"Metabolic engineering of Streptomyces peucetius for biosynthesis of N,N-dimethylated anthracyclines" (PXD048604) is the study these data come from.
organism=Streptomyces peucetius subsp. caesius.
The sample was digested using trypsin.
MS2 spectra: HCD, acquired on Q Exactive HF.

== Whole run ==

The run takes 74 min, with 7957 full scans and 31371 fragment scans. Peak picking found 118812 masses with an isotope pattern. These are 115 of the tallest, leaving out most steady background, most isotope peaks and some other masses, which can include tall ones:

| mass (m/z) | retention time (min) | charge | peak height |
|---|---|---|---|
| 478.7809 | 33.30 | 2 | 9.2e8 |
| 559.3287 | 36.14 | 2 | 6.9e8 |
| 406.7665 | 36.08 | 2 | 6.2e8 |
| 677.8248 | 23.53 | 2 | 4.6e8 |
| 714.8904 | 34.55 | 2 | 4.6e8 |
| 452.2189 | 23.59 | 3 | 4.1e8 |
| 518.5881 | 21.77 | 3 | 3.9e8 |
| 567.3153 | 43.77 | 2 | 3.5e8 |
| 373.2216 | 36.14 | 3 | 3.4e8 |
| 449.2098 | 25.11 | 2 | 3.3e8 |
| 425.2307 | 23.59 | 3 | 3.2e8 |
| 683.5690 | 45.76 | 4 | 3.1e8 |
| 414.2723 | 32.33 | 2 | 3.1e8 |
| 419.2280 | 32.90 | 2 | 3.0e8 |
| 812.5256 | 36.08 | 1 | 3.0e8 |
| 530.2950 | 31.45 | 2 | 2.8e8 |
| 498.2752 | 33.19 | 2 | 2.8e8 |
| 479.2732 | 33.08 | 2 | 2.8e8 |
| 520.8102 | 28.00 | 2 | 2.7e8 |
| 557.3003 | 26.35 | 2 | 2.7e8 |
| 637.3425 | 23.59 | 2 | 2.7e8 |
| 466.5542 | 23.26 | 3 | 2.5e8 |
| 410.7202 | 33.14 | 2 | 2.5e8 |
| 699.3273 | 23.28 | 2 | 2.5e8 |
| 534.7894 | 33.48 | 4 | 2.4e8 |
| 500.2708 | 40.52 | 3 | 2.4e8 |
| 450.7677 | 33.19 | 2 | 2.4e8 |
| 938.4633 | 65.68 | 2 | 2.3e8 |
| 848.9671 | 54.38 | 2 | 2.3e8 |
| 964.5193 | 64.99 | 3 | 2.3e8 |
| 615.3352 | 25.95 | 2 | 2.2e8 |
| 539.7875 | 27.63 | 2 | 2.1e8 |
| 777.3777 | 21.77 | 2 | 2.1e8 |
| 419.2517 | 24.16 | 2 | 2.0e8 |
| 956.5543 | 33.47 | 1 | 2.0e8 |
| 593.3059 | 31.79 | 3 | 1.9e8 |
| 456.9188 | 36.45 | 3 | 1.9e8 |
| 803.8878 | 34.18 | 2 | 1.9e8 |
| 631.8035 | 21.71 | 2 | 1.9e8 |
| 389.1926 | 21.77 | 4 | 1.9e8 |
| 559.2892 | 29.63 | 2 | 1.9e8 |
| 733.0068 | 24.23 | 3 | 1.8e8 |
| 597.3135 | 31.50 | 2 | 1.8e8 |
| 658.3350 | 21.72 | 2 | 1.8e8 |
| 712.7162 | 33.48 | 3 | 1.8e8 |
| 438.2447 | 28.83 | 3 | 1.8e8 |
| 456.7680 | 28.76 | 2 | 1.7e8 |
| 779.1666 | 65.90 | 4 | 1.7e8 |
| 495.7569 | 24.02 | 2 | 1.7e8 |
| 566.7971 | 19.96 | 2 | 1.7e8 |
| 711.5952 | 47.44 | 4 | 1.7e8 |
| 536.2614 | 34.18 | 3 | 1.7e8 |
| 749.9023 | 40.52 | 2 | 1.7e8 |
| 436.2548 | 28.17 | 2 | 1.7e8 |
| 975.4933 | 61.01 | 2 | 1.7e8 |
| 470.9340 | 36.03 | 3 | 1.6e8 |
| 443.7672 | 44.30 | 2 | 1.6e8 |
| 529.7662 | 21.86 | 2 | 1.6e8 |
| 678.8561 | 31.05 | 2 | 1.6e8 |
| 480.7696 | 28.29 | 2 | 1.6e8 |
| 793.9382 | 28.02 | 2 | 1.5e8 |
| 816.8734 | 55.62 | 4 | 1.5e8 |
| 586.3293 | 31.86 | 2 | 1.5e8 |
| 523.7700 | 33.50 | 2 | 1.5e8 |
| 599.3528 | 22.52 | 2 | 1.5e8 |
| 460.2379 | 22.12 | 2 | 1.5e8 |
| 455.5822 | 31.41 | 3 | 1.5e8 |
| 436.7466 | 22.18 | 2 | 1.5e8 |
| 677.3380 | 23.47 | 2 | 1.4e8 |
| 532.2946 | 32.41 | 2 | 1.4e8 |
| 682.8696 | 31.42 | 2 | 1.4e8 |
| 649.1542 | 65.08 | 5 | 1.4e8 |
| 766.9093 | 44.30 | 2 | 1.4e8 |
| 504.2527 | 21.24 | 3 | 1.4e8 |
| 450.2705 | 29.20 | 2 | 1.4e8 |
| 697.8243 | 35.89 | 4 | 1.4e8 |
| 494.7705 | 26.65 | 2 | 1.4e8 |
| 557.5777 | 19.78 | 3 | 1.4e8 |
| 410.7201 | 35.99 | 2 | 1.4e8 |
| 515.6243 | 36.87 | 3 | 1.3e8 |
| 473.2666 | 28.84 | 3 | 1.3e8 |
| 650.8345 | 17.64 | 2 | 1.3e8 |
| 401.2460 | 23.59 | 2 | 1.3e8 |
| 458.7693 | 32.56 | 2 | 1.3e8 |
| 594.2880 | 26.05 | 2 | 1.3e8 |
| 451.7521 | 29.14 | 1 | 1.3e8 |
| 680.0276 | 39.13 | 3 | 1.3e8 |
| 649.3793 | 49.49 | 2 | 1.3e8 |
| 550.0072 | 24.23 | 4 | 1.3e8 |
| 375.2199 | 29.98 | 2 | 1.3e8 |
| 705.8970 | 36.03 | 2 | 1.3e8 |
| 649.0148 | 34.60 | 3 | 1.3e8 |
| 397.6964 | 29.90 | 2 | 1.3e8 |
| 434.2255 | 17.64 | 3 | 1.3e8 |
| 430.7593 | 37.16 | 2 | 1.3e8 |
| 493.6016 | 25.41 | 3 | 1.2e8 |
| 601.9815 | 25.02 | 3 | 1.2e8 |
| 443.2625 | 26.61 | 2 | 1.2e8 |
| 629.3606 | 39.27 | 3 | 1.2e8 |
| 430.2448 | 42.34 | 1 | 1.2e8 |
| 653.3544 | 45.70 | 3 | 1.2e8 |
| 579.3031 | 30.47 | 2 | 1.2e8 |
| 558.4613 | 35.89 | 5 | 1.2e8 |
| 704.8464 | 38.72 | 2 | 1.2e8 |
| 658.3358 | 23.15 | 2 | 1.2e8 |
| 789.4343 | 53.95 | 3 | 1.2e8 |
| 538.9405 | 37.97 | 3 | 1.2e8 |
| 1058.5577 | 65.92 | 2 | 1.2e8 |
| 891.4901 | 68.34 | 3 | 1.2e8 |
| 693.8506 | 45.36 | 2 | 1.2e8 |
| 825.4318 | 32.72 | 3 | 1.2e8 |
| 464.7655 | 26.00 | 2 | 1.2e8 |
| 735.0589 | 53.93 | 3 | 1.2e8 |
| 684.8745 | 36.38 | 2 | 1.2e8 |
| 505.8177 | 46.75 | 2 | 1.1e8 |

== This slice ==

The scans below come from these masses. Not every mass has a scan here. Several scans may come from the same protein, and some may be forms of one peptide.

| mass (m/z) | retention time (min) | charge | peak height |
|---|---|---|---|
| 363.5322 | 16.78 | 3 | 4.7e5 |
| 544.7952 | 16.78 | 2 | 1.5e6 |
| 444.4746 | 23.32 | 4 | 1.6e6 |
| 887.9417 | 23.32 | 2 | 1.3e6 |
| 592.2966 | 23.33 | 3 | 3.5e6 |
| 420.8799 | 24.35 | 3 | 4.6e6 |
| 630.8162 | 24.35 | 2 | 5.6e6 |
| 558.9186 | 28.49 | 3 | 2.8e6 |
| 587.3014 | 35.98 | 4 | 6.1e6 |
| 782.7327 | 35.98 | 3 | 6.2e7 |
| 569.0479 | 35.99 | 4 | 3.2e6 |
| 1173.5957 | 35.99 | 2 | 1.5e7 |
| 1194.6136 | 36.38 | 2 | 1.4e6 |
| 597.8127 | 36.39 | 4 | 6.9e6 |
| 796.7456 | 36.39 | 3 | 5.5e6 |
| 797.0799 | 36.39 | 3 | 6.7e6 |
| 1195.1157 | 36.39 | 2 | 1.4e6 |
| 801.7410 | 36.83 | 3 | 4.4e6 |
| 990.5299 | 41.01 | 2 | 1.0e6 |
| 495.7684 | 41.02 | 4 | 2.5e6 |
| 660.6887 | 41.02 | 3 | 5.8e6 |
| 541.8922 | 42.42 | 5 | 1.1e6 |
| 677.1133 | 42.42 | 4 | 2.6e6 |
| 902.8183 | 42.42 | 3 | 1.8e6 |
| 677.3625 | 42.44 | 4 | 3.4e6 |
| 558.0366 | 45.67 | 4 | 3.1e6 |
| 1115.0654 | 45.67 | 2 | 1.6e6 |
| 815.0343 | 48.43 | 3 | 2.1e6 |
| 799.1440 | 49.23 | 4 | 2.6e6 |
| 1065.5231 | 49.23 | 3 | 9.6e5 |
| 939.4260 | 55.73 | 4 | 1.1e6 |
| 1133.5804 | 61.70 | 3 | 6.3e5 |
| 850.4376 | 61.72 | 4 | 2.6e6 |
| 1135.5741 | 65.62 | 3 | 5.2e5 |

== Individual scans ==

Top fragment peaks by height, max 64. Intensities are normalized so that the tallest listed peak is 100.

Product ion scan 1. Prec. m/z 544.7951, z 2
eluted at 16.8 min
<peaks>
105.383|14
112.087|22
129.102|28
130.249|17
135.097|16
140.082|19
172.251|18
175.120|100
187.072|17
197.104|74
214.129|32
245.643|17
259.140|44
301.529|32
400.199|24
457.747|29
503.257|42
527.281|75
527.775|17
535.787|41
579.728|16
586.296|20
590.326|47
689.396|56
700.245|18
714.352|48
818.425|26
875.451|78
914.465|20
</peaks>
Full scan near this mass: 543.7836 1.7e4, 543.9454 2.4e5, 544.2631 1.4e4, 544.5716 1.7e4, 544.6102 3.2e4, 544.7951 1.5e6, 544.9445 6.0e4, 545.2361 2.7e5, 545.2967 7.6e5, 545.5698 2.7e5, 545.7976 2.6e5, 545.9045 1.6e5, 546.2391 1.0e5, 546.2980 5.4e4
Peaks accounted for: 175.120 [y1 +R]; 590.326 [y5]; 689.396 [y6 +V]; 818.425 [y7 +E]; 875.451 [y8 +G]; 214.129 [b2 +GR]; 400.199 [b4 +GE]; 586.296 [b6 +VS]; 714.352 [b7 +Q]; 914.465 [b9 +VT]; 457.747 [b9++]; 259.140 [y2-NH3]; 197.104 [b2-NH3]; 535.787 [p-H2O++]; 187.072 [int GE]; 112.087 [Imm-R-NH3]
Possible identities: {"GRGEVSQVTR": "very strong, 99%"}
Source protein: Chaperone protein DnaJ (dnaJ, A0ABY6I510)

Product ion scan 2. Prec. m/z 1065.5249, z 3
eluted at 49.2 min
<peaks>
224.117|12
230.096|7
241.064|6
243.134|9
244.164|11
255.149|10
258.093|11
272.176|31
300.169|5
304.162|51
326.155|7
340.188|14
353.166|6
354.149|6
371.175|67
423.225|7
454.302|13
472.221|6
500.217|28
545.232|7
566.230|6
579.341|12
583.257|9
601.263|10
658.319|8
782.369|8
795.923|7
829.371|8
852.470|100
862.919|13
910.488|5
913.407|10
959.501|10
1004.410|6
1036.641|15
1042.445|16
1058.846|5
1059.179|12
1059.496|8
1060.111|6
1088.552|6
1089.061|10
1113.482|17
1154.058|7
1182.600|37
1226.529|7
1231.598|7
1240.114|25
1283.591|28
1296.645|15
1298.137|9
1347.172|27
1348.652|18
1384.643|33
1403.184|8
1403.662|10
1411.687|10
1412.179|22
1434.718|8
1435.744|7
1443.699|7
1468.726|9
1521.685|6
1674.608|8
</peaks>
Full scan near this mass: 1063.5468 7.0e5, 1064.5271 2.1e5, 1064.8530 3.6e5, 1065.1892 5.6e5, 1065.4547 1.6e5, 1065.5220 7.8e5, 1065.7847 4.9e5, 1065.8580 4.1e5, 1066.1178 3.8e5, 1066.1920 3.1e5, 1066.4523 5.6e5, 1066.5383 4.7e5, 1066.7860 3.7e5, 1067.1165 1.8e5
Peaks accounted for: 579.341 [y5]; 1434.718 [y14]; 795.923 [y15++ +R]; 852.470 [y16++ +I]; 959.501 [y18++ +VD]; 1088.552 [y20++ +EE]; 1154.058 [y21++ +M]; 1182.600 [y22++ +G]; 1240.114 [y23++ +D]; 1296.645 [y24++ +L]; 1347.172 [y25++ +T]; 1411.687 [y26++ +E]; 258.093 [b2 +C[Carbamidomethyl]P]; 371.175 [b3 +L]; 500.217 [b4 +E]; 601.263 [b5 +T]; 829.371 [b7 +LD]; 1231.598 [y23-NH3++]; 1403.184 [y26-NH3++]; 353.166 [b3-H2O]; 583.257 [b5-H2O]; 1403.662 [b26-H2O++]; 230.096 [a2]; 472.221 [a4]; 1058.846 [p-H2O+++]; 1059.179 [p-NH3+++]; 243.134 [int LE]; 340.188 [int PLE]; 1089.061 [y20++ M+1]; 1412.179 [y26++ M+1]
Possible identities: {"C[Carbamidomethyl]PLETLDGMEEVDIRPGTQSGQSIPLHGR via the M+2 peak": "strong, 90%"}
Source protein: Chaperone protein DnaJ (dnaJ, A0ABY6I510)

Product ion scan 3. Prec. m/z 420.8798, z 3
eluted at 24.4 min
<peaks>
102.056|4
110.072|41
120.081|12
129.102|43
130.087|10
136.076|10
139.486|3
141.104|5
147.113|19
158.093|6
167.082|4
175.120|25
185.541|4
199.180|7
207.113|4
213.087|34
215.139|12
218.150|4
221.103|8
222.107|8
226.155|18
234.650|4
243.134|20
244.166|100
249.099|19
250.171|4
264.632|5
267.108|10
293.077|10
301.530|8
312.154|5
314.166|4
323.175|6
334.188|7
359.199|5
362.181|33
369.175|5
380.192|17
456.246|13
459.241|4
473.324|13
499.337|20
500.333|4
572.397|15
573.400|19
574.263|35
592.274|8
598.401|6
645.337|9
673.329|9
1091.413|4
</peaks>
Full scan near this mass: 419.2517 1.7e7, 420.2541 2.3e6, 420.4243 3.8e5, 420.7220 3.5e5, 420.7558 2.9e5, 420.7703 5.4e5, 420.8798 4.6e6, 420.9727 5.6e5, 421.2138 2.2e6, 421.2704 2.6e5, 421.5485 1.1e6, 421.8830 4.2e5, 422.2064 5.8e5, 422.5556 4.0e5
Peaks accounted for: 147.113 [y1 +K]; 244.166 [y2 +P]; 456.246 [y4 +PD]; 243.134 [b2 +EL]; 380.192 [b3 +H]; 592.274 [b5 +PD]; 129.102 [y1-H2O]; 130.087 [y1-NH3]; 226.155 [y2-H2O]; 362.181 [b3-H2O]; 574.263 [b5-H2O]; 673.329 [b6-H2O]; 102.056 [a1]; 215.139 [a2]; 213.087 [int PD]; 312.154 [int PDV]; 110.072 [Imm-H]
Possible identities: {"ELHPDVNPDPK": "very strong, 99%"}
Source protein: Chaperone protein DnaJ (dnaJ, A0ABY6I510)

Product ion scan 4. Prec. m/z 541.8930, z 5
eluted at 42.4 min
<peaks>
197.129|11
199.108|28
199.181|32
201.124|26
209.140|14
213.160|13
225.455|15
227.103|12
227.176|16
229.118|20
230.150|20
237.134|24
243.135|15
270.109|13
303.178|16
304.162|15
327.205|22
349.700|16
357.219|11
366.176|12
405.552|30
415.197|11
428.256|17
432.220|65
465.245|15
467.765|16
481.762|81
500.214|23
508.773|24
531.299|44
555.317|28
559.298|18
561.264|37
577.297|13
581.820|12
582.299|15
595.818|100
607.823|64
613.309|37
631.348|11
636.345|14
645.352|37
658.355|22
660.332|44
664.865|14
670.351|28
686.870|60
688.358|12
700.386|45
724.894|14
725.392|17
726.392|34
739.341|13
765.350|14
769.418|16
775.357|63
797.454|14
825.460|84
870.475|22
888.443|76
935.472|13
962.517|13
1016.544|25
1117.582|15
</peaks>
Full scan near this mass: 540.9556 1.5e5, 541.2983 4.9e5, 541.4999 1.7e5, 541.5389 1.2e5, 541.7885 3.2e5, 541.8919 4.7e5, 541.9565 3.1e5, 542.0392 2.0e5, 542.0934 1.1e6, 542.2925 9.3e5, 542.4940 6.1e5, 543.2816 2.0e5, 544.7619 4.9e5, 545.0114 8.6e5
Peaks accounted for: 304.162 [y2 +ER]; 432.220 [y3 +Q]; 561.264 [y4 +E]; 660.332 [y5 +V]; 775.357 [y6 +D]; 888.443 [y7 +L]; 1016.544 [y8 +K]; 508.773 [y8++]; 1117.582 [y9 +T]; 559.298 [y9++]; 607.823 [y10++ +P]; 405.552 [y10+++]; 613.309 [b7]; 726.392 [b8 +I]; 825.460 [b9 +V]; 962.517 [b10 +H]; 481.762 [b10++]; 531.299 [b11++ +V]; 595.818 [b12++ +E]; 645.352 [b13++ +V]; 415.197 [y3-NH3]; 636.345 [b13-H2O++]; 686.870 [b14-H2O++]; 199.108 [int TP]; 199.181 [int LI-CO]; 201.124 [int VT]; 209.140 [int VH-CO]; 213.160 [int IV]; 227.176 [int LI]; 229.118 [int DL]; 230.150 [int TK]; 237.134 [int VH]; 327.205 [int PTK]; 366.176 [int HVE]; 465.245 [int VHVE]; 555.317 [int PTKLD]
Possible identities: {"GGGRGDLIVHVEVTTPTKLDVEQER": "very strong, 99%"}
Source protein: Chaperone protein DnaJ (dnaJ, A0ABY6I510)

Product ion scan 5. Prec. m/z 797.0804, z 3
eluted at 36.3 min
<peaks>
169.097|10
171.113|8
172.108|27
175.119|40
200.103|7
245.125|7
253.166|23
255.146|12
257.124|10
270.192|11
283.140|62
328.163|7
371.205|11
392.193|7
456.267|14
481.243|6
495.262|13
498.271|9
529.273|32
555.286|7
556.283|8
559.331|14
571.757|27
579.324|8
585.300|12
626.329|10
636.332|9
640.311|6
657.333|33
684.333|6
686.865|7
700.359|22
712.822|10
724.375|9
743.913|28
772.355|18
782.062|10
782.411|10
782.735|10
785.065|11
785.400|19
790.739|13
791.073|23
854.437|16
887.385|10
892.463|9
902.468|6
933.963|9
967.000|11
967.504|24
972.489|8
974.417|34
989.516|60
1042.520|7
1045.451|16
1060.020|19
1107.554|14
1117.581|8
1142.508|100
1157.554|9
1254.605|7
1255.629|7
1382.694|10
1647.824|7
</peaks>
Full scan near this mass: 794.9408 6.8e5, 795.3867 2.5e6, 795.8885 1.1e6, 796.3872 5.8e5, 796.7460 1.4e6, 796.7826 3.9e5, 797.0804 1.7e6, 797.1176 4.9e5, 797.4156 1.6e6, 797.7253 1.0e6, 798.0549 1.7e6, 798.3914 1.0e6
Peaks accounted for: 175.119 [y1 +R]; 579.324 [y5]; 892.463 [y8 +GQQ]; 989.516 [y9 +P]; 495.262 [y9++]; 1117.581 [y10 +Q]; 1647.824 [y15]; 902.468 [y16++ +R]; 1060.020 [y19++ +GEE]; 270.192 [b2 +LR]; 585.300 [b5 +GEE]; 371.205 [b6++ +R]; 636.332 [b11++]; 700.359 [b12++ +Q]; 933.963 [b17++]; 1107.554 [b20++ +LFS]; 245.125 [y2-NH3]; 392.193 [y3-NH3]; 972.489 [y9-NH3]; 253.166 [b2-NH3]; 724.375 [b6-NH3]; 1382.694 [b12-NH3]; 790.739 [p-H2O+++]; 791.073 [p-NH3+++]; 283.140 [int QPG]
Possible identities: {"LRGEERPTGQFQPGQQGLFSR via the M+1 peak": "very strong, 99%"}
Source protein: Chaperone protein DnaJ (dnaJ, A0ABY6I510)

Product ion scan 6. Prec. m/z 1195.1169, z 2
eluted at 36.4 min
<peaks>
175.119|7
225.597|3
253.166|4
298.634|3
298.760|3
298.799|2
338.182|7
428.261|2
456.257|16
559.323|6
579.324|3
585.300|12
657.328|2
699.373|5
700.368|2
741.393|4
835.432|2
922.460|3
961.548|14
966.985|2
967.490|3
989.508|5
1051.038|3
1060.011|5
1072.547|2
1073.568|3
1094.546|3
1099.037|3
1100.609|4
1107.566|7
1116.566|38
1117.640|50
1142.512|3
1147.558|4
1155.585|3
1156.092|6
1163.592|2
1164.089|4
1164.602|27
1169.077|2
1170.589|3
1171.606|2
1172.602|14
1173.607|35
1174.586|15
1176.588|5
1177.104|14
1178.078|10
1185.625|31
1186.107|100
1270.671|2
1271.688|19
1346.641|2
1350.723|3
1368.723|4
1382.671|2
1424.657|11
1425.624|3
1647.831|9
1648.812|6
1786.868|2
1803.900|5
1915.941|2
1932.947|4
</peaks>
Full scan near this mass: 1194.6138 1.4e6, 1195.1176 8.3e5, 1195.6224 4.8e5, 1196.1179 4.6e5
Peaks accounted for: 175.119 [y1 +R]; 579.324 [y5]; 835.432 [y7 +QQ]; 989.508 [y9 +PG]; 1647.831 [y15]; 1803.900 [y16 +R]; 1932.947 [y17 +E]; 966.985 [y17++]; 1060.011 [y19++ +GE]; 456.257 [b4]; 585.300 [b5 +E]; 741.393 [b6 +R]; 700.368 [b12++]; 1107.566 [b20++]; 1786.868 [y16-NH3]; 1915.941 [y17-NH3]; 253.166 [b2-NH3]; 922.460 [b8-NH3]; 1382.671 [b12-NH3]; 1099.037 [b20-NH3++]; 428.261 [a4]; 1185.625 [p-H2O++]; 1186.107 [p-NH3++]; 967.490 [y17++ M+1]
Possible identities: {"LRGEERPTGQFQPGQQGLFSR via the M+1 peak": "strong, 90%"}
Source protein: Chaperone protein DnaJ (dnaJ, A0ABY6I510)

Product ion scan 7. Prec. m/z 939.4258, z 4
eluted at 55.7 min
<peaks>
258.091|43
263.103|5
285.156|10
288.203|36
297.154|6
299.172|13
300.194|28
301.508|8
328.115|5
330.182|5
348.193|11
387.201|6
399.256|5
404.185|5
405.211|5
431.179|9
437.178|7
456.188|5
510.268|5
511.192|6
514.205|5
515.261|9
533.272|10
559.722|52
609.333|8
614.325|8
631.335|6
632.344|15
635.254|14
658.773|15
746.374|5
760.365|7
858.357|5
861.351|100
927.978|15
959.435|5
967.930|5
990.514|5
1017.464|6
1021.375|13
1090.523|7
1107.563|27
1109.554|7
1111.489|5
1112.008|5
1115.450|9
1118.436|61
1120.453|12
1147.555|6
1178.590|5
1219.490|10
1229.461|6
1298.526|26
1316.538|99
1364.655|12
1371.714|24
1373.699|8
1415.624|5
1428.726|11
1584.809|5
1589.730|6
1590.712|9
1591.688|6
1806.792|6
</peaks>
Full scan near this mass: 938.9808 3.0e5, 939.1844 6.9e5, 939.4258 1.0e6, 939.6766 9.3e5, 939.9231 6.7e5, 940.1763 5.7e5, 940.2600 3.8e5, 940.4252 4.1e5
Peaks accounted for: 404.185 [y4]; 635.254 [y6 +C[Carbamidomethyl]A]; 861.351 [y8 +PE]; 431.179 [y8++]; 1021.375 [y9 +C[Carbamidomethyl]]; 511.192 [y9++]; 1118.436 [y10 +P]; 559.722 [y10++]; 1219.490 [y11 +T]; 1316.538 [y12 +P]; 658.773 [y12++]; 1415.624 [y13 +V]; 348.193 [b3 +SFL]; 405.211 [b4 +G]; 533.272 [b5 +Q]; 632.344 [b6 +V]; 1107.563 [b10]; 1364.655 [b12 +PC[Carbamidomethyl]]; 1589.730 [b14 +PQ]; 967.930 [b17++ +C[Carbamidomethyl]QG]; 1298.526 [y12-H2O]; 330.182 [b3-H2O]; 387.201 [b4-H2O]; 515.261 [b5-H2O]; 614.325 [b6-H2O]; 1090.523 [b10-NH3]; 959.435 [b17-NH3++]; 1111.489 [b20-H2O++]; 1112.008 [b20-NH3++]; 258.091 [int PC[Carbamidomethyl]]; 285.156 [int GQV]; 299.172 [int LGQ]; 300.194 [int TVV]; 456.188 [int PTPC[Carbamidomethyl]]; 514.205 [int PQC[Carbamidomethyl]Q]
Possible identities: {"SFLGQVMTSRPC[Carbamidomethyl]PQC[Carbamidomethyl]QGFGTVVPTPC[Carbamidomethyl]PEC[Carbamidomethyl]AGDGR via the M+1 peak": "strong, 90%"}
Source protein: Chaperone protein DnaJ (dnaJ, A0ABY6I510)

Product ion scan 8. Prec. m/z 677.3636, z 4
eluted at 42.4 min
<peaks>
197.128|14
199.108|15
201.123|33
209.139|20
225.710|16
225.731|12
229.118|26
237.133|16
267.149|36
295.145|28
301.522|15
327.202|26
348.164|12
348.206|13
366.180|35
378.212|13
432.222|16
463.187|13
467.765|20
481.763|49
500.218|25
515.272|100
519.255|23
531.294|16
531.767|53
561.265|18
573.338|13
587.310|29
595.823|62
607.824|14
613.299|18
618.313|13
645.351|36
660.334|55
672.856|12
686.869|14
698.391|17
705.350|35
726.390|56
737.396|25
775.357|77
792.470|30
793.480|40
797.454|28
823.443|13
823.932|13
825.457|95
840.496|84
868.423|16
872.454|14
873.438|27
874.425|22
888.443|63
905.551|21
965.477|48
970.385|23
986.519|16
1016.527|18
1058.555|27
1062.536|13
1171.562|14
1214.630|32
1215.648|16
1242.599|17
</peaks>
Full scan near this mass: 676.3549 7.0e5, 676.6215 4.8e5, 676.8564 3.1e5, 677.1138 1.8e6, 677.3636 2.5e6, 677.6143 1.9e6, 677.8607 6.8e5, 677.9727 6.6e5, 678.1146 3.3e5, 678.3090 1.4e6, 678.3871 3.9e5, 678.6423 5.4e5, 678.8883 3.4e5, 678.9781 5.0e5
Peaks accounted for: 432.222 [y3 +QER]; 561.265 [y4 +E]; 660.334 [y5 +V]; 775.357 [y6 +D]; 888.443 [y7 +L]; 1016.527 [y8 +K]; 1214.630 [y10 +PT]; 607.824 [y10++]; 872.454 [y15++]; 698.391 [y18+++ +IVH]; 500.218 [b6]; 613.299 [b7 +L]; 726.390 [b8 +I]; 825.457 [b9 +V]; 481.763 [b10++ +H]; 531.294 [b11++ +V]; 595.823 [b12++ +E]; 645.351 [b13++ +V]; 587.310 [b12-NH3++]; 686.869 [b14-H2O++]; 737.396 [b15-H2O++]; 672.856 [p-NH3++++]; 199.108 [int TP]; 201.123 [int VT]; 209.139 [int VH-CO]; 229.118 [int DL]; 237.133 [int VH]; 327.202 [int PTK]; 348.164 [int HVE-H2O]; 366.180 [int HVE]
Possible identities: {"GGGRGDLIVHVEVTTPTKLDVEQER via the M+1 peak": "very strong, 99%"}
Source protein: Chaperone protein DnaJ (dnaJ, A0ABY6I510)

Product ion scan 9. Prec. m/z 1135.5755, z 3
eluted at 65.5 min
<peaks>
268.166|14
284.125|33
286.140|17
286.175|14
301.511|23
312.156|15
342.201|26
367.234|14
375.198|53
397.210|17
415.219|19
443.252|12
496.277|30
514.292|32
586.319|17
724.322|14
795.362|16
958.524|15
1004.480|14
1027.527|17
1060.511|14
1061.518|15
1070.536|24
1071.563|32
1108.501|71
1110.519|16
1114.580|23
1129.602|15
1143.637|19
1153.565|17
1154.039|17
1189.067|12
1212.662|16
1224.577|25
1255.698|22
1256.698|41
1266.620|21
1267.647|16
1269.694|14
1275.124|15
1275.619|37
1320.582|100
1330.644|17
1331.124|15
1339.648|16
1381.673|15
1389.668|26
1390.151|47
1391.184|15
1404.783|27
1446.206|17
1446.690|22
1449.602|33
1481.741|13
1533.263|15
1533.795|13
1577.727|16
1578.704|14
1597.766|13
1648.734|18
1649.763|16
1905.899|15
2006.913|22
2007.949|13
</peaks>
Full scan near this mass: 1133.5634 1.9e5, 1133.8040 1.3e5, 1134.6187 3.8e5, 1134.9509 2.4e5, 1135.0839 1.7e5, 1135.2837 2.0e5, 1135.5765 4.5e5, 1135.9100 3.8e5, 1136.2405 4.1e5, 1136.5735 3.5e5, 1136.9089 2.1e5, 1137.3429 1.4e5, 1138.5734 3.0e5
Peaks accounted for: 375.198 [y3 +AER]; 724.322 [y6 +AYD]; 795.362 [y7 +A]; 1108.501 [y10 +GQQ]; 1320.582 [y12 +PD]; 1449.602 [y13 +E]; 1577.727 [y14 +K]; 1648.734 [y15 +A]; 1905.899 [y18 +GSL]; 2006.913 [y19 +T]; 1060.511 [y20++ +L]; 1153.565 [y21++ +W]; 1189.067 [y22++ +A]; 1224.577 [y23++ +A]; 1275.124 [y24++ +T]; 1389.668 [y26++ +TQ]; 1446.206 [y27++ +L]; 1481.741 [y28++ +A]; 342.201 [b3 +LVE]; 443.252 [b4 +T]; 514.292 [b5 +A]; 1266.620 [y24-NH3++]; 1330.644 [y25-NH3++]; 496.277 [b5-H2O]; 1267.647 [b12-H2O]; 268.166 [int TAL-H2O]; 286.175 [int TAL]; 415.219 [int ETAL]; 1275.619 [y24++ M+1]
Possible identities: {"LVETALTQTAAWLTGSLAKEPDGQQAAYDAER": "very strong, 99%"}

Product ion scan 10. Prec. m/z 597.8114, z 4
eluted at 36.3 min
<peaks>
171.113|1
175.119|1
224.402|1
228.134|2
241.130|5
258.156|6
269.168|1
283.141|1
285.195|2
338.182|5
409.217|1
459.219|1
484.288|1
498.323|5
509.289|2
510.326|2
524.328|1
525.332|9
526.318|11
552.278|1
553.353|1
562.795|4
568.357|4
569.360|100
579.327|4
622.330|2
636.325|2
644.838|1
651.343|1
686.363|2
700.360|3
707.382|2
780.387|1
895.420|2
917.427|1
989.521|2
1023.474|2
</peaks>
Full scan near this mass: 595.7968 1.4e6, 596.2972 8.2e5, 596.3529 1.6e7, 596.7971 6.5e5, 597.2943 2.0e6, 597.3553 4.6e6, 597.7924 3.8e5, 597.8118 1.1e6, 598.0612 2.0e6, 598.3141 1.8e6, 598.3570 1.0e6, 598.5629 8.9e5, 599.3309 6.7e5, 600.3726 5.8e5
Peaks accounted for: 175.119 [y1 +R]; 409.217 [y3 +FS]; 579.327 [y5 +GL]; 707.382 [y6 +Q]; 989.521 [y9 +PGQ]; 562.795 [b10++]; 636.325 [b11++ +F]; 700.360 [b12++ +Q]
Possible identities: {"LRGEERPTGQFQPGQQGLFSR": "strong, 90%"}
Source protein: Chaperone protein DnaJ (dnaJ, A0ABY6I510)

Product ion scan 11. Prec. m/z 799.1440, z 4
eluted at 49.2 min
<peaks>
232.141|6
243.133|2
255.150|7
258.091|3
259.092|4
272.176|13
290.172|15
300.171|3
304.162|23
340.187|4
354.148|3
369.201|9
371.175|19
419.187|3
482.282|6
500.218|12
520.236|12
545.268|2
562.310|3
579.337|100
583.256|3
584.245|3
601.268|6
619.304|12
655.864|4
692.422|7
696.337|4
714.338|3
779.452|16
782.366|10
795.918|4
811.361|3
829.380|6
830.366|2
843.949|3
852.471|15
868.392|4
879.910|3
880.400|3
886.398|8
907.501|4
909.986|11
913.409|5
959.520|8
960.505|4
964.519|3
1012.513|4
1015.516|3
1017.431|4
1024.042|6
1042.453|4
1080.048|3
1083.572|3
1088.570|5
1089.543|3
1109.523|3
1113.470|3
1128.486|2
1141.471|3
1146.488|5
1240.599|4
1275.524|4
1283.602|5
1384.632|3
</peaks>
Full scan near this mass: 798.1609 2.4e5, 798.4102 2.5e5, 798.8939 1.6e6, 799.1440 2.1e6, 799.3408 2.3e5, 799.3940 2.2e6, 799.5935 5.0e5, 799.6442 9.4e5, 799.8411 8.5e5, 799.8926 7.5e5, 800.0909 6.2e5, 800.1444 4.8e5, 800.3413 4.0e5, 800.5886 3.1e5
Peaks accounted for: 232.141 [y2 +GR]; 369.201 [y3 +H]; 482.282 [y4 +L]; 579.337 [y5 +P]; 290.172 [y5++]; 692.422 [y6 +I]; 779.452 [y7 +S]; 907.501 [y8 +Q]; 795.918 [y15++]; 852.471 [y16++ +I]; 909.986 [y17++ +D]; 959.520 [y18++ +V]; 1024.042 [y19++ +E]; 1088.570 [y20++ +E]; 258.091 [b2 +C[Carbamidomethyl]P]; 371.175 [b3 +L]; 500.218 [b4 +E]; 601.268 [b5 +T]; 829.380 [b7 +LD]; 886.398 [b8 +G]; 1017.431 [b9 +M]; 1146.488 [b10 +E]; 1275.524 [b11 +E]; 879.910 [b15++]; 562.310 [y5-NH3]; 843.949 [y16-NH3++]; 1015.516 [y19-NH3++]; 1080.048 [y20-NH3++]; 583.256 [b5-H2O]; 696.337 [b6-H2O]; 811.361 [b7-H2O]; 868.392 [b8-H2O]; 1128.486 [b10-H2O]; 243.133 [int LE]; 259.092 [int EE]; 340.187 [int PLE]
Possible identities: {"C[Carbamidomethyl]PLETLDGMEEVDIRPGTQSGQSIPLHGR via the M+1 peak": "very strong, 99%"}
Source protein: Chaperone protein DnaJ (dnaJ, A0ABY6I510)

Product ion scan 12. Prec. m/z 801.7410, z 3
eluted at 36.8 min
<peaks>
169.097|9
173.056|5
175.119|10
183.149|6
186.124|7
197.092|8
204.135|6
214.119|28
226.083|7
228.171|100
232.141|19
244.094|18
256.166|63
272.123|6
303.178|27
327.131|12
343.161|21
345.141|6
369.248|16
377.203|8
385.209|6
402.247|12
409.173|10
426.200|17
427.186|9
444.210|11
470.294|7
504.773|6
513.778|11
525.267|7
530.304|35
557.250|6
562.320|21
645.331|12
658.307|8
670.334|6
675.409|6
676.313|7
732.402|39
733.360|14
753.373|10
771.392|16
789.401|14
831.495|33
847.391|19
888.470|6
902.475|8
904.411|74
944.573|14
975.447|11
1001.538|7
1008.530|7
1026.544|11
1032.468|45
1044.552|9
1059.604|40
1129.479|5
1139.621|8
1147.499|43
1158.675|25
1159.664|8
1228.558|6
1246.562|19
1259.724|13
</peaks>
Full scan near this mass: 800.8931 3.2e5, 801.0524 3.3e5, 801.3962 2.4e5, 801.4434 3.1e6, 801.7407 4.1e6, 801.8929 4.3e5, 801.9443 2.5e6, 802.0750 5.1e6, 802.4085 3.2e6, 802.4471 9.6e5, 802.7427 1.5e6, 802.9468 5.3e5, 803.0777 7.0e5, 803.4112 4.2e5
Peaks accounted for: 175.119 [y1 +R]; 232.141 [y2 +G]; 303.178 [y3 +A]; 402.247 [y4 +V]; 530.304 [y5 +Q]; 645.331 [y6 +D]; 847.391 [y8 +DS]; 904.411 [y9 +G]; 975.447 [y10 +A]; 1032.468 [y11 +G]; 1147.499 [y12 +D]; 1246.562 [y13 +V]; 256.166 [b2 +[Carbamidomethyl]-VV]; 369.248 [b3 +I]; 470.294 [b4 +T]; 1044.552 [b9]; 1129.479 [y12-H2O]; 1228.558 [y13-H2O]; 1026.544 [b9-H2O]; 513.778 [b9-H2O++]; 1139.621 [b10-H2O]; 228.171 [a2]; 173.056 [int DG]; 244.094 [int DQ]; 272.123 [int VDG]; 343.161 [int DQV]; 385.209 [int IVDG]
Possible identities: {"[Carbamidomethyl]-VVITKDETTIVDGAGDSDQVAGR": "moderate, 70%"}

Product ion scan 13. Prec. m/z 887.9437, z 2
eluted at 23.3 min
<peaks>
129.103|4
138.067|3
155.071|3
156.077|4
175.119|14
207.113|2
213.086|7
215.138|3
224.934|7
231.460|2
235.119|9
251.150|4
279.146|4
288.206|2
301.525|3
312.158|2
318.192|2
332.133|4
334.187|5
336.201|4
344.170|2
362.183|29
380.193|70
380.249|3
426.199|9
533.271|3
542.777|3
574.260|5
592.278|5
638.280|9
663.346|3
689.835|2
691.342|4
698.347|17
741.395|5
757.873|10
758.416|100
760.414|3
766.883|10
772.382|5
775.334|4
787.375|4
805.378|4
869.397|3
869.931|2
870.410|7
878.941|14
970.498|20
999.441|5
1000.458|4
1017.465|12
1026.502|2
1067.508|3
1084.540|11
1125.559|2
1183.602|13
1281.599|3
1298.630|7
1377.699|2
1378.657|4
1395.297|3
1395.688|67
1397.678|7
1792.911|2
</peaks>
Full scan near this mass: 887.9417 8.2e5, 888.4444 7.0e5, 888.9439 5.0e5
Compared with scan 3, this peptide measures about 514.26 Da heavier. Recurring here: scan 3's b3 and b5. Shifted by that mass: that scan's y2 to 758.416 (y6 here), y4 to 970.498 (y8 here).
Peaks accounted for: 175.119 [y1 +R]; 533.271 [y4 +TQE]; 758.416 [y6 +PK]; 970.498 [y8 +PD]; 1084.540 [y9 +N]; 542.777 [y9++]; 1183.602 [y10 +V]; 1298.630 [y11 +D]; 1395.688 [y12 +P]; 698.347 [y12++]; 766.883 [y13++ +H]; 380.193 [b3 +ELH]; 592.278 [b5 +PD]; 691.342 [b6 +V]; 805.378 [b7 +N]; 1017.465 [b9 +PD]; 741.395 [y6-NH3]; 1067.508 [y9-NH3]; 1281.599 [y11-NH3]; 1378.657 [y12-NH3]; 689.835 [y12-NH3++]; 757.873 [y13-H2O++]; 362.183 [b3-H2O]; 574.260 [b5-H2O]; 787.375 [b7-H2O]; 215.138 [a2]; 663.346 [a6]; 878.941 [p-H2O++]; 213.086 [int PD]; 235.119 [int HP]; 251.150 [int LH]; 312.158 [int PDV]; 426.199 [int PDVN]; 638.280 [int PDVNPD]
Possible identities: {"ELHPDVNPDPKTQER": "very strong, 99%"}
Source protein: Chaperone protein DnaJ (dnaJ, A0ABY6I510)

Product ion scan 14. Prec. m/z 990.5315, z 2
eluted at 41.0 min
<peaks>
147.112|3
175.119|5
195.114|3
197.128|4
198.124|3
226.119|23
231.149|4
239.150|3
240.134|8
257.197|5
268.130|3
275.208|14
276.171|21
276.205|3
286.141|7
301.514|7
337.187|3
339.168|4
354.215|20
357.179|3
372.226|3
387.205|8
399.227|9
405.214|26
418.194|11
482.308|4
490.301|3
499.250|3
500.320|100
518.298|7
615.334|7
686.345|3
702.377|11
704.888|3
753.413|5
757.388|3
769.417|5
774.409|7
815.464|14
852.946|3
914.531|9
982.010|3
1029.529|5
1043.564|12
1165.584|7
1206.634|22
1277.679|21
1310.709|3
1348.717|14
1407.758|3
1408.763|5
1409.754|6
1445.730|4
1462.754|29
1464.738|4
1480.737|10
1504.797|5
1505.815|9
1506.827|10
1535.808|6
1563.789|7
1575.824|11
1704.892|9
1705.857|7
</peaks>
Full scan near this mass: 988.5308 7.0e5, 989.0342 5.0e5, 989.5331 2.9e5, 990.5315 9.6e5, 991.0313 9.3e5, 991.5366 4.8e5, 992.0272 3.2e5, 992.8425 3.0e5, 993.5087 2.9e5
Peaks accounted for: 147.112 [y1 +K]; 275.208 [y2 +K]; 500.320 [y4 +PQ]; 702.377 [y6 +SD]; 815.464 [y7 +L]; 914.531 [y8 +V]; 1043.564 [y9 +E]; 1206.634 [y10 +Y]; 1277.679 [y11 +A]; 1348.717 [y12 +A]; 1462.754 [y13 +N]; 1575.824 [y14 +I]; 1704.892 [y15 +E]; 852.946 [y15++]; 276.171 [b2 +FK]; 405.214 [b3 +E]; 518.298 [b4 +I]; 774.409 [b7 +NAA]; 1165.584 [b10 +YEV]; 1480.737 [b13 +LSD]; 1705.857 [b15 +PQ]; 257.197 [y2-H2O]; 482.308 [y4-H2O]; 1445.730 [y13-NH3]; 387.205 [b3-H2O]; 686.345 [b6-NH3]; 757.388 [b7-NH3]; 490.301 [a4]; 982.010 [p-NH3++]; 198.124 [int PQ-CO]; 226.119 [int PQ]; 339.168 [int EIN-H2O]; 354.215 [int PQK]; 357.179 [int EIN]
Possible identities: {"FKEINAAYEVLSDPQKK": "very strong, 99%"}
Source protein: Chaperone protein DnaJ (dnaJ, A0ABY6I510)

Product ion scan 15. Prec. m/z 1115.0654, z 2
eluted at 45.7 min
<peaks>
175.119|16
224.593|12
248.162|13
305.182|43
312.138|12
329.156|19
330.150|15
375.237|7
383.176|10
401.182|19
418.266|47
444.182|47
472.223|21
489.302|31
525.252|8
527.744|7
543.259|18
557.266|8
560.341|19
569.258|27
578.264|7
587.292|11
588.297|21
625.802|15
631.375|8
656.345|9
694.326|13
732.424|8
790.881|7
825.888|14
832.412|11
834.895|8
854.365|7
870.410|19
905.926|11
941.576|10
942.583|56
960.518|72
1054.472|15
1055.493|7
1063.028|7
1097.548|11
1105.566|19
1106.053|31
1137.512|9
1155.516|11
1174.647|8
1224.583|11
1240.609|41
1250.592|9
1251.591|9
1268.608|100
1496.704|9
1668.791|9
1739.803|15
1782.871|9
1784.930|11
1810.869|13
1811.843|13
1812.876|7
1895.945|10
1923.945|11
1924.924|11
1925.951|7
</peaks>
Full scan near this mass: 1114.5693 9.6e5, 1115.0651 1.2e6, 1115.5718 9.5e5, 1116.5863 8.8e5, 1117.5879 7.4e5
Peaks accounted for: 248.162 [y2 +TK]; 305.182 [y3 +G]; 418.266 [y4 +L]; 489.302 [y5 +A]; 560.341 [y6 +A]; 631.375 [y7 +A]; 732.424 [y8 +T]; 960.518 [y10 +PM]; 1174.647 [y12 +TI]; 1784.930 [y17]; 329.156 [b3 +RGD]; 444.182 [b4 +D]; 557.266 [b5 +L]; 694.326 [b6 +H]; 854.365 [b7 +C[Carbamidomethyl]]; 1054.472 [b9 +TV]; 1155.516 [b10 +T]; 578.264 [b10++]; 1268.608 [b11 +I]; 1496.704 [b13 +PM]; 1668.791 [b15 +TA]; 834.895 [b15++]; 1739.803 [b16 +A]; 870.410 [b16++]; 1810.869 [b17 +A]; 905.926 [b17++]; 1923.945 [b18 +L]; 1137.512 [b10-H2O]; 569.258 [b10-H2O++]; 1250.592 [b11-H2O]; 1251.591 [b11-NH3]; 625.802 [b11-H2O++]; 825.888 [b15-H2O++]; 1240.609 [a11]; 1782.871 [a17]; 1895.945 [a18]; 1105.566 [p-H2O++]; 1106.053 [p-NH3++]; 312.138 [int PMT-H2O]; 330.150 [int PMT]; 401.182 [int PMTA]; 472.223 [int PMTAA]; 543.259 [int PMTAAA]
Possible identities: {"RGDDLHC[Carbamidomethyl]TVTIPMTAAALGTK via the M+1 peak": "very strong, 99%"}
Source protein: Chaperone protein DnaJ (dnaJ, A0ABY6I510)

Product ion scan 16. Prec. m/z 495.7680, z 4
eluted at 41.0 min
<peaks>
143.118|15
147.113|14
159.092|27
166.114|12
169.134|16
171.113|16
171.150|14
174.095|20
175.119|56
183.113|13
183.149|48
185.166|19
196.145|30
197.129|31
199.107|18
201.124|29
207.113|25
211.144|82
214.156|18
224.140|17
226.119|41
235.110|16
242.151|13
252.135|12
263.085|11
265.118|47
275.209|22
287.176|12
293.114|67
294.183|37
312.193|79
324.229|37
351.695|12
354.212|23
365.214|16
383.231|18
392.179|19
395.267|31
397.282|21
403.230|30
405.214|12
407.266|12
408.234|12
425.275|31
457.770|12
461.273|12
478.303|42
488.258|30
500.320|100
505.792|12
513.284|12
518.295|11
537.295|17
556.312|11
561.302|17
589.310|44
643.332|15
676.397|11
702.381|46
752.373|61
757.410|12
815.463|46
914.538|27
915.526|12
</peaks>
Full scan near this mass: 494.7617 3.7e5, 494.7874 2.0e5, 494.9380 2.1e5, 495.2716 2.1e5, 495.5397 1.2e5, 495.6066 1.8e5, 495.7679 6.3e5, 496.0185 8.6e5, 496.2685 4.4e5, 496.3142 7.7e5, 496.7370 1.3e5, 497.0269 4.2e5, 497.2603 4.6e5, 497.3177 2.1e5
Same neutral mass as scan 14, at another charge and at about the same time. Recurring here: scan 14's b3, b4, y1, y2, y4, y6, y7 and y8.
Peaks accounted for: 147.113 [y1 +K]; 275.209 [y2 +K]; 500.320 [y4 +PQ]; 702.381 [y6 +SD]; 351.695 [y6++]; 815.463 [y7 +L]; 408.234 [y7++]; 914.538 [y8 +V]; 457.770 [y8++]; 488.258 [y13+++]; 405.214 [b3 +FKE]; 518.295 [b4 +I]; 242.151 [y4-NH3++]; 513.284 [y9-H2O++]; 354.212 [int PQK]
Possible identities: {"FKEINAAYEVLSDPQKK": "very strong, 99%"}
Source protein: Chaperone protein DnaJ (dnaJ, A0ABY6I510)

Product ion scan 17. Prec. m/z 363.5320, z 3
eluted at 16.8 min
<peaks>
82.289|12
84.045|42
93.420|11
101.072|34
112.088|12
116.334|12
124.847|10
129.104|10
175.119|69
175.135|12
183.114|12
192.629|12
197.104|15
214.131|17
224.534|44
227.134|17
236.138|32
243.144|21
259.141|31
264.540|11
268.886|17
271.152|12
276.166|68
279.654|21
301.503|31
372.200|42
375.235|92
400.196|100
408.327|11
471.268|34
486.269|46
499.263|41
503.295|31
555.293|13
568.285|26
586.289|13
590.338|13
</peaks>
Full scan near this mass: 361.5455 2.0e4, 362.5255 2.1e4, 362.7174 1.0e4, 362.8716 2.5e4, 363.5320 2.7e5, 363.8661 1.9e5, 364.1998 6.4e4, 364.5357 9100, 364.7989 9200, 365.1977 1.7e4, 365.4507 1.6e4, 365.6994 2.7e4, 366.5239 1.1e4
The same neutral mass as scan 1, at another charge and at about the same time. The peaks in common include that scan's b2, b4, b6 and y1.
Peaks accounted for: 175.119 [y1 +R]; 276.166 [y2 +T]; 375.235 [y3 +V]; 503.295 [y4 +Q]; 214.131 [b2 +GR]; 271.152 [b3 +G]; 400.196 [b4 +E]; 499.263 [b5 +V]; 586.289 [b6 +S]; 259.141 [y2-NH3]; 486.269 [y4-NH3]; 243.144 [y4-H2O++]; 197.104 [b2-NH3]; 568.285 [b6-H2O]; 372.200 [a4]; 471.268 [a5]; 84.045 [Imm-E-H2O]; 101.072 [Imm-Q]; 112.088 [Imm-R-NH3]
Possible identities: {"GRGEVSQVTR": "very strong, 99%"}
Source protein: Chaperone protein DnaJ (dnaJ, A0ABY6I510)

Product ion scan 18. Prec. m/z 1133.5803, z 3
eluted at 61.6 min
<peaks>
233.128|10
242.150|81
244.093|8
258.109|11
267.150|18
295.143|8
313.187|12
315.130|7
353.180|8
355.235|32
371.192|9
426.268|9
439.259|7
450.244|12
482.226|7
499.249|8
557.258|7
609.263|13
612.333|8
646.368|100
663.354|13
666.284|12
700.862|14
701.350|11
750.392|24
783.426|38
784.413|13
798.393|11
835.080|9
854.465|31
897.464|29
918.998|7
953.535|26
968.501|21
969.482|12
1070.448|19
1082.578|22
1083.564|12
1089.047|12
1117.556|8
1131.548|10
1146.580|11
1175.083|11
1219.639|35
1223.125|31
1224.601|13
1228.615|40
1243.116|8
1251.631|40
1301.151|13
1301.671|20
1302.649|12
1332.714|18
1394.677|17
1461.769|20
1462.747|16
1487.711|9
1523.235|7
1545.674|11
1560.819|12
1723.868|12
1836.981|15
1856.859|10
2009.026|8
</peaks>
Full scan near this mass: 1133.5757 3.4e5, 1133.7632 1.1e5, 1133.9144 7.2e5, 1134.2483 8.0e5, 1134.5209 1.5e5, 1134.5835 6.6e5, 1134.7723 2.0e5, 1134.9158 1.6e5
Peaks accounted for: 450.244 [y3 +FQR]; 646.368 [y5 +PV]; 783.426 [y6 +H]; 854.465 [y7 +A]; 953.535 [y8 +V]; 1082.578 [y9 +E]; 1219.639 [y10 +H]; 1332.714 [y11 +I]; 1461.769 [y12 +E]; 1560.819 [y13 +V]; 1723.868 [y14 +Y]; 1836.981 [y15 +L]; 918.998 [y15++]; 2009.026 [y17 +GD]; 1089.047 [y19++ +PA]; 1117.556 [y20++ +G]; 1223.125 [y23++ +PGG]; 1251.631 [y24++ +G]; 1301.151 [y25++ +V]; 242.150 [b2 +IQ]; 355.235 [b3 +L]; 426.268 [b4 +A]; 612.333 [b6 +GE]; 798.393 [b8 +GE]; 897.464 [b9 +V]; 1243.116 [y24-NH3++]; 1301.671 [b15-H2O]; 1302.649 [b15-NH3]; 244.093 [int GEG]; 258.109 [int AGE]; 313.187 [int QLA]; 315.130 [int AGEG]; 371.192 [int LAGE]
Possible identities: {"IQLAGEGEVGPGGGPAGDLYVEIHEVAHPVFQR": "very strong, 99%"}
Source protein: Chaperone protein DnaJ (dnaJ, A0ABY6I510)

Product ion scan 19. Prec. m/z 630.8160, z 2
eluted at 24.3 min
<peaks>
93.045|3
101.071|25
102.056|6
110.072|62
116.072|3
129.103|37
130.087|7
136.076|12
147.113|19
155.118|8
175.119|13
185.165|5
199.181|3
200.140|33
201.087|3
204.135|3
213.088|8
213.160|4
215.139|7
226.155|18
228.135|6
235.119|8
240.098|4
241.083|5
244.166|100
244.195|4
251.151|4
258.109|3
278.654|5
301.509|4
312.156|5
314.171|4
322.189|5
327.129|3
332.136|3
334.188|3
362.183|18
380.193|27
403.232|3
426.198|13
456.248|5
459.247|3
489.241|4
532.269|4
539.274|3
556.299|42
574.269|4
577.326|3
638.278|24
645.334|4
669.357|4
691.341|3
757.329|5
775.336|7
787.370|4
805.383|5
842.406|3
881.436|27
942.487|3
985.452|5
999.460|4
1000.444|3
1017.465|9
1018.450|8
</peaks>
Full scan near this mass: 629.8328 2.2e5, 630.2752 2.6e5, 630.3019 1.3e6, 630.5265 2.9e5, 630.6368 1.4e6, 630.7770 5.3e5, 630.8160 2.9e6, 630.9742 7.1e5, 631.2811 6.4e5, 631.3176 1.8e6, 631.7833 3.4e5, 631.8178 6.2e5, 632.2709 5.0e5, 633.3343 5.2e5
The same neutral mass as scan 3, at another charge and at about the same time. The peaks in common include scan 3's b3, y1, y2 and y4.
Peaks accounted for: 147.113 [y1 +K]; 244.166 [y2 +P]; 456.248 [y4 +PD]; 669.357 [y6 +VN]; 881.436 [y8 +PD]; 380.193 [b3 +ELH]; 691.341 [b6 +PDV]; 805.383 [b7 +N]; 1017.465 [b9 +PD]; 129.103 [y1-H2O]; 130.087 [y1-NH3]; 226.155 [y2-H2O]; 362.183 [b3-H2O]; 787.370 [b7-H2O]; 999.460 [b9-H2O]; 1000.444 [b9-NH3]; 102.056 [a1]; 215.139 [a2]; 213.088 [int PD]; 235.119 [int HP]; 251.151 [int LH]; 312.156 [int PDV]; 327.129 [int NPD]; 426.198 [int PDVN]; 638.278 [int PDVNPD]; 110.072 [Imm-H]
Possible identities: {"ELHPDVNPDPK": "very strong, 99%"}
Source protein: Chaperone protein DnaJ (dnaJ, A0ABY6I510)

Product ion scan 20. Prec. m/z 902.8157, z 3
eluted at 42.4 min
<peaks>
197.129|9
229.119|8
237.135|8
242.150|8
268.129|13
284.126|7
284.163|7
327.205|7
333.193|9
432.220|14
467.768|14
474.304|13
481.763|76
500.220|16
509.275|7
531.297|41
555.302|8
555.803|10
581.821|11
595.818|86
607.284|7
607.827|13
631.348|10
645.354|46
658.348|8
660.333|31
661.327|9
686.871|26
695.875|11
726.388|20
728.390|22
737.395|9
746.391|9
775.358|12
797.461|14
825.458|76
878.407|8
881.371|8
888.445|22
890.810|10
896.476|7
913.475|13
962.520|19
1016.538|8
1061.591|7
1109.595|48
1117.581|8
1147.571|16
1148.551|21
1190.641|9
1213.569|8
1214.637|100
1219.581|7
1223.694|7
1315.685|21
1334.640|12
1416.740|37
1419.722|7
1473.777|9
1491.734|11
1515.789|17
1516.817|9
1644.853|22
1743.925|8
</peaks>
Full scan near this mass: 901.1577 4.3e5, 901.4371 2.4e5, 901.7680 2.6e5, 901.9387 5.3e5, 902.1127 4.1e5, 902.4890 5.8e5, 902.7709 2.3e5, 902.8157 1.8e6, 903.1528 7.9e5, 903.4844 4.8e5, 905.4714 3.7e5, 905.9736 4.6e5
Peaks accounted for: 432.220 [y3 +QER]; 660.333 [y5 +VE]; 775.358 [y6 +D]; 888.445 [y7 +L]; 1016.538 [y8 +K]; 1117.581 [y9 +T]; 1214.637 [y10 +P]; 607.827 [y10++]; 1315.685 [y11 +T]; 658.348 [y11++]; 1416.740 [y12 +T]; 1515.789 [y13 +V]; 1644.853 [y14 +E]; 1743.925 [y15 +V]; 500.220 [b6]; 726.388 [b8 +LI]; 825.458 [b9 +V]; 962.520 [b10 +H]; 481.763 [b10++]; 1061.591 [b11 +V]; 531.297 [b11++]; 1190.641 [b12 +E]; 595.818 [b12++]; 645.354 [b13++ +V]; 695.875 [b14++ +T]; 746.391 [b15++ +T]; 686.871 [b14-H2O++]; 1473.777 [b15-H2O]; 737.395 [b15-H2O++]; 797.461 [a9]; 896.476 [p-H2O+++]; 229.119 [int DL]; 237.135 [int VH]; 327.205 [int PTK]
Possible identities: {"GGGRGDLIVHVEVTTPTKLDVEQER via the M+1 peak": "very strong, 99%"}
Source protein: Chaperone protein DnaJ (dnaJ, A0ABY6I510)

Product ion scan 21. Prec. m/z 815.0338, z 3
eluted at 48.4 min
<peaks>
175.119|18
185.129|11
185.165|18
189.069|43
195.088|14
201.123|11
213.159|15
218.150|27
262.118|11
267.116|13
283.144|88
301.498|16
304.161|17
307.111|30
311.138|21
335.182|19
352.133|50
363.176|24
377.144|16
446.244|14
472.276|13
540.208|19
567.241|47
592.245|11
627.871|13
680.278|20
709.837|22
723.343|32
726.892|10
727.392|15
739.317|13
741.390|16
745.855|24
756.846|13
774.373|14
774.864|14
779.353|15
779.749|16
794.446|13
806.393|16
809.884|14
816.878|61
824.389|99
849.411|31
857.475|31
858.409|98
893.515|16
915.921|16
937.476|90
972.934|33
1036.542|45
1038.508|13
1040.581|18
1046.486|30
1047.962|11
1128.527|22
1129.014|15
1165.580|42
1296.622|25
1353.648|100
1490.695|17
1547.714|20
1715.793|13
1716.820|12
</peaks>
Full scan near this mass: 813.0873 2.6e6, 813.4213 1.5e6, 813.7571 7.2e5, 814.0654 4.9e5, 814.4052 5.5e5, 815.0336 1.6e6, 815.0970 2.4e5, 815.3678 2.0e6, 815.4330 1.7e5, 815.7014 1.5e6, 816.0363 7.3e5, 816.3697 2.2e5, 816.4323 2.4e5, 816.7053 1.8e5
Peaks accounted for: 567.241 [y6]; 723.343 [y7 +R]; 824.389 [y8 +T]; 937.476 [y9 +I]; 1036.542 [y10 +V]; 1165.580 [y11 +E]; 1296.622 [y12 +M]; 1353.648 [y13 +G]; 1490.695 [y14 +H]; 745.855 [y14++]; 1547.714 [y15 +G]; 774.373 [y15++]; 809.884 [y16++ +A]; 1715.793 [y17 +P]; 858.409 [y17++]; 915.921 [y18++ +D]; 972.934 [y19++ +N]; 1046.486 [y20++ +F]; 189.069 [b2 +GM]; 352.133 [b3 +Y]; 849.411 [y17-H2O++]; 185.165 [int VI-CO]; 195.088 [int GH]; 213.159 [int VI]; 262.118 [int FN]; 283.144 [int YF-CO]; 311.138 [int YF]; 363.176 [int PAGH]; 377.144 [int FND]; 540.208 [int YFND]
Possible identities: {"GMYFNDPAGHGMEVITRPYGSSG": "moderate, 80%", "GMYFNDPAGHGMEVITRPYGSGS": "very weak, 10%"}
More than one peptide fits the precursor and some of the fragments.

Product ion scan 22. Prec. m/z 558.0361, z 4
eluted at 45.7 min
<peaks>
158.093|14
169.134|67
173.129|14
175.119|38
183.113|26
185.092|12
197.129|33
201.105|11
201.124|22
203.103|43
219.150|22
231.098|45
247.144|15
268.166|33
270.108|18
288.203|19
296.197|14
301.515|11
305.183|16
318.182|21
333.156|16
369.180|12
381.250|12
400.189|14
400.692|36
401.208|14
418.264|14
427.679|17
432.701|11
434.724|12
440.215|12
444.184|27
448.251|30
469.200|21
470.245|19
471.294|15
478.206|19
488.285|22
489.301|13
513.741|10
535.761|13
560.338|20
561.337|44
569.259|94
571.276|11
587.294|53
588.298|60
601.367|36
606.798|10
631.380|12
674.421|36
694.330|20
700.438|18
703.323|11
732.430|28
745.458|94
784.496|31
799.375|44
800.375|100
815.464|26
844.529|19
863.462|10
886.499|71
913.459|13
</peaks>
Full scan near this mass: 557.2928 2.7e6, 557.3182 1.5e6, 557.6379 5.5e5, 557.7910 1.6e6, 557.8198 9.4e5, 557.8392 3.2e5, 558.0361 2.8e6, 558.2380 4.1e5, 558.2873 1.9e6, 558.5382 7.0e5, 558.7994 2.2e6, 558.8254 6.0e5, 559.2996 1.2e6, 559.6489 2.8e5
Peaks accounted for: 305.183 [y3 +GTK]; 418.264 [y4 +L]; 489.301 [y5 +A]; 560.338 [y6 +A]; 631.380 [y7 +A]; 732.430 [y8 +T]; 863.462 [y9 +M]; 444.184 [b4]; 694.330 [b6 +LH]; 427.679 [b7++ +C[Carbamidomethyl]]; 478.206 [b8++ +T]; 799.375 [b14++]; 201.124 [y4-NH3++]; 471.294 [y5-H2O]; 469.200 [b8-H2O++]; 569.259 [b10-H2O++]; 561.337 [y6 M+1]
Possible identities: {"RGDDLHC[Carbamidomethyl]TVTIPMTAAALGTK via the M+1 peak": "very strong, 99%"}
Source protein: Chaperone protein DnaJ (dnaJ, A0ABY6I510)

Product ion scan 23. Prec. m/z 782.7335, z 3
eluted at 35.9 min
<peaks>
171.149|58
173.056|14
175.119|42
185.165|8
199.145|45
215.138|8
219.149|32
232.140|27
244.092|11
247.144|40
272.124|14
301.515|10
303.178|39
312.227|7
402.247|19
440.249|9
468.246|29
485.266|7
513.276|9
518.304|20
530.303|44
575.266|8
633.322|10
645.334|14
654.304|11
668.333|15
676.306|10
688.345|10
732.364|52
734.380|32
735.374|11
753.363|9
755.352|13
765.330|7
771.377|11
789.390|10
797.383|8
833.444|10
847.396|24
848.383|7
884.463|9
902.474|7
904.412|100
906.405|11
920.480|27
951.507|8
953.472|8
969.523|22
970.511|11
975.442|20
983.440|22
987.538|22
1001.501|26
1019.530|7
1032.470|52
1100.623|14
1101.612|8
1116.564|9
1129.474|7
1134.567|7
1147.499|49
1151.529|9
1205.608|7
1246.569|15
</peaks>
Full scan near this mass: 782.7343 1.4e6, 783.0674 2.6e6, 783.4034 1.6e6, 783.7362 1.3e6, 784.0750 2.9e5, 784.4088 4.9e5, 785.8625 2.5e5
Peaks accounted for: 175.119 [y1 +R]; 232.140 [y2 +G]; 303.178 [y3 +A]; 402.247 [y4 +V]; 530.303 [y5 +Q]; 645.334 [y6 +D]; 732.364 [y7 +S]; 847.396 [y8 +D]; 904.412 [y9 +G]; 975.442 [y10 +A]; 1032.470 [y11 +G]; 1147.499 [y12 +D]; 1246.569 [y13 +V]; 199.145 [b2 +VV]; 312.227 [b3 +I]; 987.538 [b9]; 1100.623 [b10 +I]; 513.276 [y5-NH3]; 969.523 [b9-H2O]; 970.511 [b9-NH3]; 485.266 [b9-H2O++]; 171.149 [a2]; 173.056 [int DG]; 215.138 [int IT]; 244.092 [int DQ]; 272.124 [int VDG]
Possible identities: {"VVITKDETTIVDGAGDSDQVAGR": "very strong, 99%"}
Likely interfering peptide: VFVPPNTTGTQADVSVTDASGKR (3+), giving 247.144 [b2]; 518.304 [y5]; 734.380 [y7]; 833.444 [y8]; 920.480 [y9]; 1205.608 [y12]

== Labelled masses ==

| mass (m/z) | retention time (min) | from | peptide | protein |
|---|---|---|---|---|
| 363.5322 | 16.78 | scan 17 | GRGEVSQVTR | dnaJ |
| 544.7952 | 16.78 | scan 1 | GRGEVSQVTR | dnaJ |
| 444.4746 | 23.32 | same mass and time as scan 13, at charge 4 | ELHPDVNPDPKTQER | dnaJ |
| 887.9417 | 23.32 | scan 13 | ELHPDVNPDPKTQER | dnaJ |
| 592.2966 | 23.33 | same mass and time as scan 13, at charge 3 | ELHPDVNPDPKTQER | dnaJ |
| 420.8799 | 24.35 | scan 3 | ELHPDVNPDPK | dnaJ |
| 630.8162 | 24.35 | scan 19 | ELHPDVNPDPK | dnaJ |
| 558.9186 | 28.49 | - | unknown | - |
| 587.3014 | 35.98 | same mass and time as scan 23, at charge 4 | VVITKDETTIVDGAGDSDQVAGR | - |
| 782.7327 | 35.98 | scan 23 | VVITKDETTIVDGAGDSDQVAGR | - |
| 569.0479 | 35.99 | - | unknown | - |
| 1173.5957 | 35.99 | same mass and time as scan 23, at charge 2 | VVITKDETTIVDGAGDSDQVAGR | - |
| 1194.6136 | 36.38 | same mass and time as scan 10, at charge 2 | LRGEERPTGQFQPGQQGLFSR | dnaJ |
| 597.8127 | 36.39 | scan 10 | LRGEERPTGQFQPGQQGLFSR | dnaJ |
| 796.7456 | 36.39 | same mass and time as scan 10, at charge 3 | LRGEERPTGQFQPGQQGLFSR | dnaJ |
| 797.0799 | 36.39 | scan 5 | LRGEERPTGQFQPGQQGLFSR via the M+1 peak | dnaJ |
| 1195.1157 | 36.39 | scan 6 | LRGEERPTGQFQPGQQGLFSR via the M+1 peak | dnaJ |
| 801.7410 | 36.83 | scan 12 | [Carbamidomethyl]-VVITKDETTIVDGAGDSDQVAGR (uncertain) | - |
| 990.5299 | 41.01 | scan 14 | FKEINAAYEVLSDPQKK | dnaJ |
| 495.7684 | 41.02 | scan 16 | FKEINAAYEVLSDPQKK | dnaJ |
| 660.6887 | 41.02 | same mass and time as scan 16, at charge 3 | FKEINAAYEVLSDPQKK | dnaJ |
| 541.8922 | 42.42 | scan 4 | GGGRGDLIVHVEVTTPTKLDVEQER | dnaJ |
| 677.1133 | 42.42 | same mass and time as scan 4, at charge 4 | GGGRGDLIVHVEVTTPTKLDVEQER | dnaJ |
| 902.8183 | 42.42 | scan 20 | GGGRGDLIVHVEVTTPTKLDVEQER via the M+1 peak | dnaJ |
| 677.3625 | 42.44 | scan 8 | GGGRGDLIVHVEVTTPTKLDVEQER via the M+1 peak | dnaJ |
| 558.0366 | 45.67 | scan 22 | RGDDLHC[Carbamidomethyl]TVTIPMTAAALGTK via the M+1 peak | dnaJ |
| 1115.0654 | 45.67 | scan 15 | RGDDLHC[Carbamidomethyl]TVTIPMTAAALGTK via the M+1 peak | dnaJ |
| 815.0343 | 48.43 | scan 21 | GMYFNDPAGHGMEVITRPYGSSG (uncertain) | - |
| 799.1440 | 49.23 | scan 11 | C[Carbamidomethyl]PLETLDGMEEVDIRPGTQSGQSIPLHGR via the M+1 peak | dnaJ |
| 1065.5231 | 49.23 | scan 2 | C[Carbamidomethyl]PLETLDGMEEVDIRPGTQSGQSIPLHGR via the M+2 peak | dnaJ |
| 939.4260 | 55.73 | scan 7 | SFLGQVMTSRPC[Carbamidomethyl]PQC[Carbamidomethyl]QGFGTVVPTPC[Carbamidomethyl]PEC[Carbamidomethyl]AGDGR via the M+1 peak | dnaJ |
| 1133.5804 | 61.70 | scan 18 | IQLAGEGEVGPGGGPAGDLYVEIHEVAHPVFQR | dnaJ |
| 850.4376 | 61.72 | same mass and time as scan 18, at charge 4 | IQLAGEGEVGPGGGPAGDLYVEIHEVAHPVFQR | dnaJ |
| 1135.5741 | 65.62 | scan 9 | LVETALTQTAAWLTGSLAKEPDGQQAAYDAER | - |

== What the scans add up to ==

- Scans 1, 2, 3, 4, 5, 6, 7, 8, 10, 11, 13, 14, 15, 16, 17, 18, 19, 20 and 22: 10 peptides of Chaperone protein DnaJ (dnaJ, A0ABY6I510). These scans cover residues 30-61, 165-208, 229-311, 318-342 and 350-370 of its 378 residues.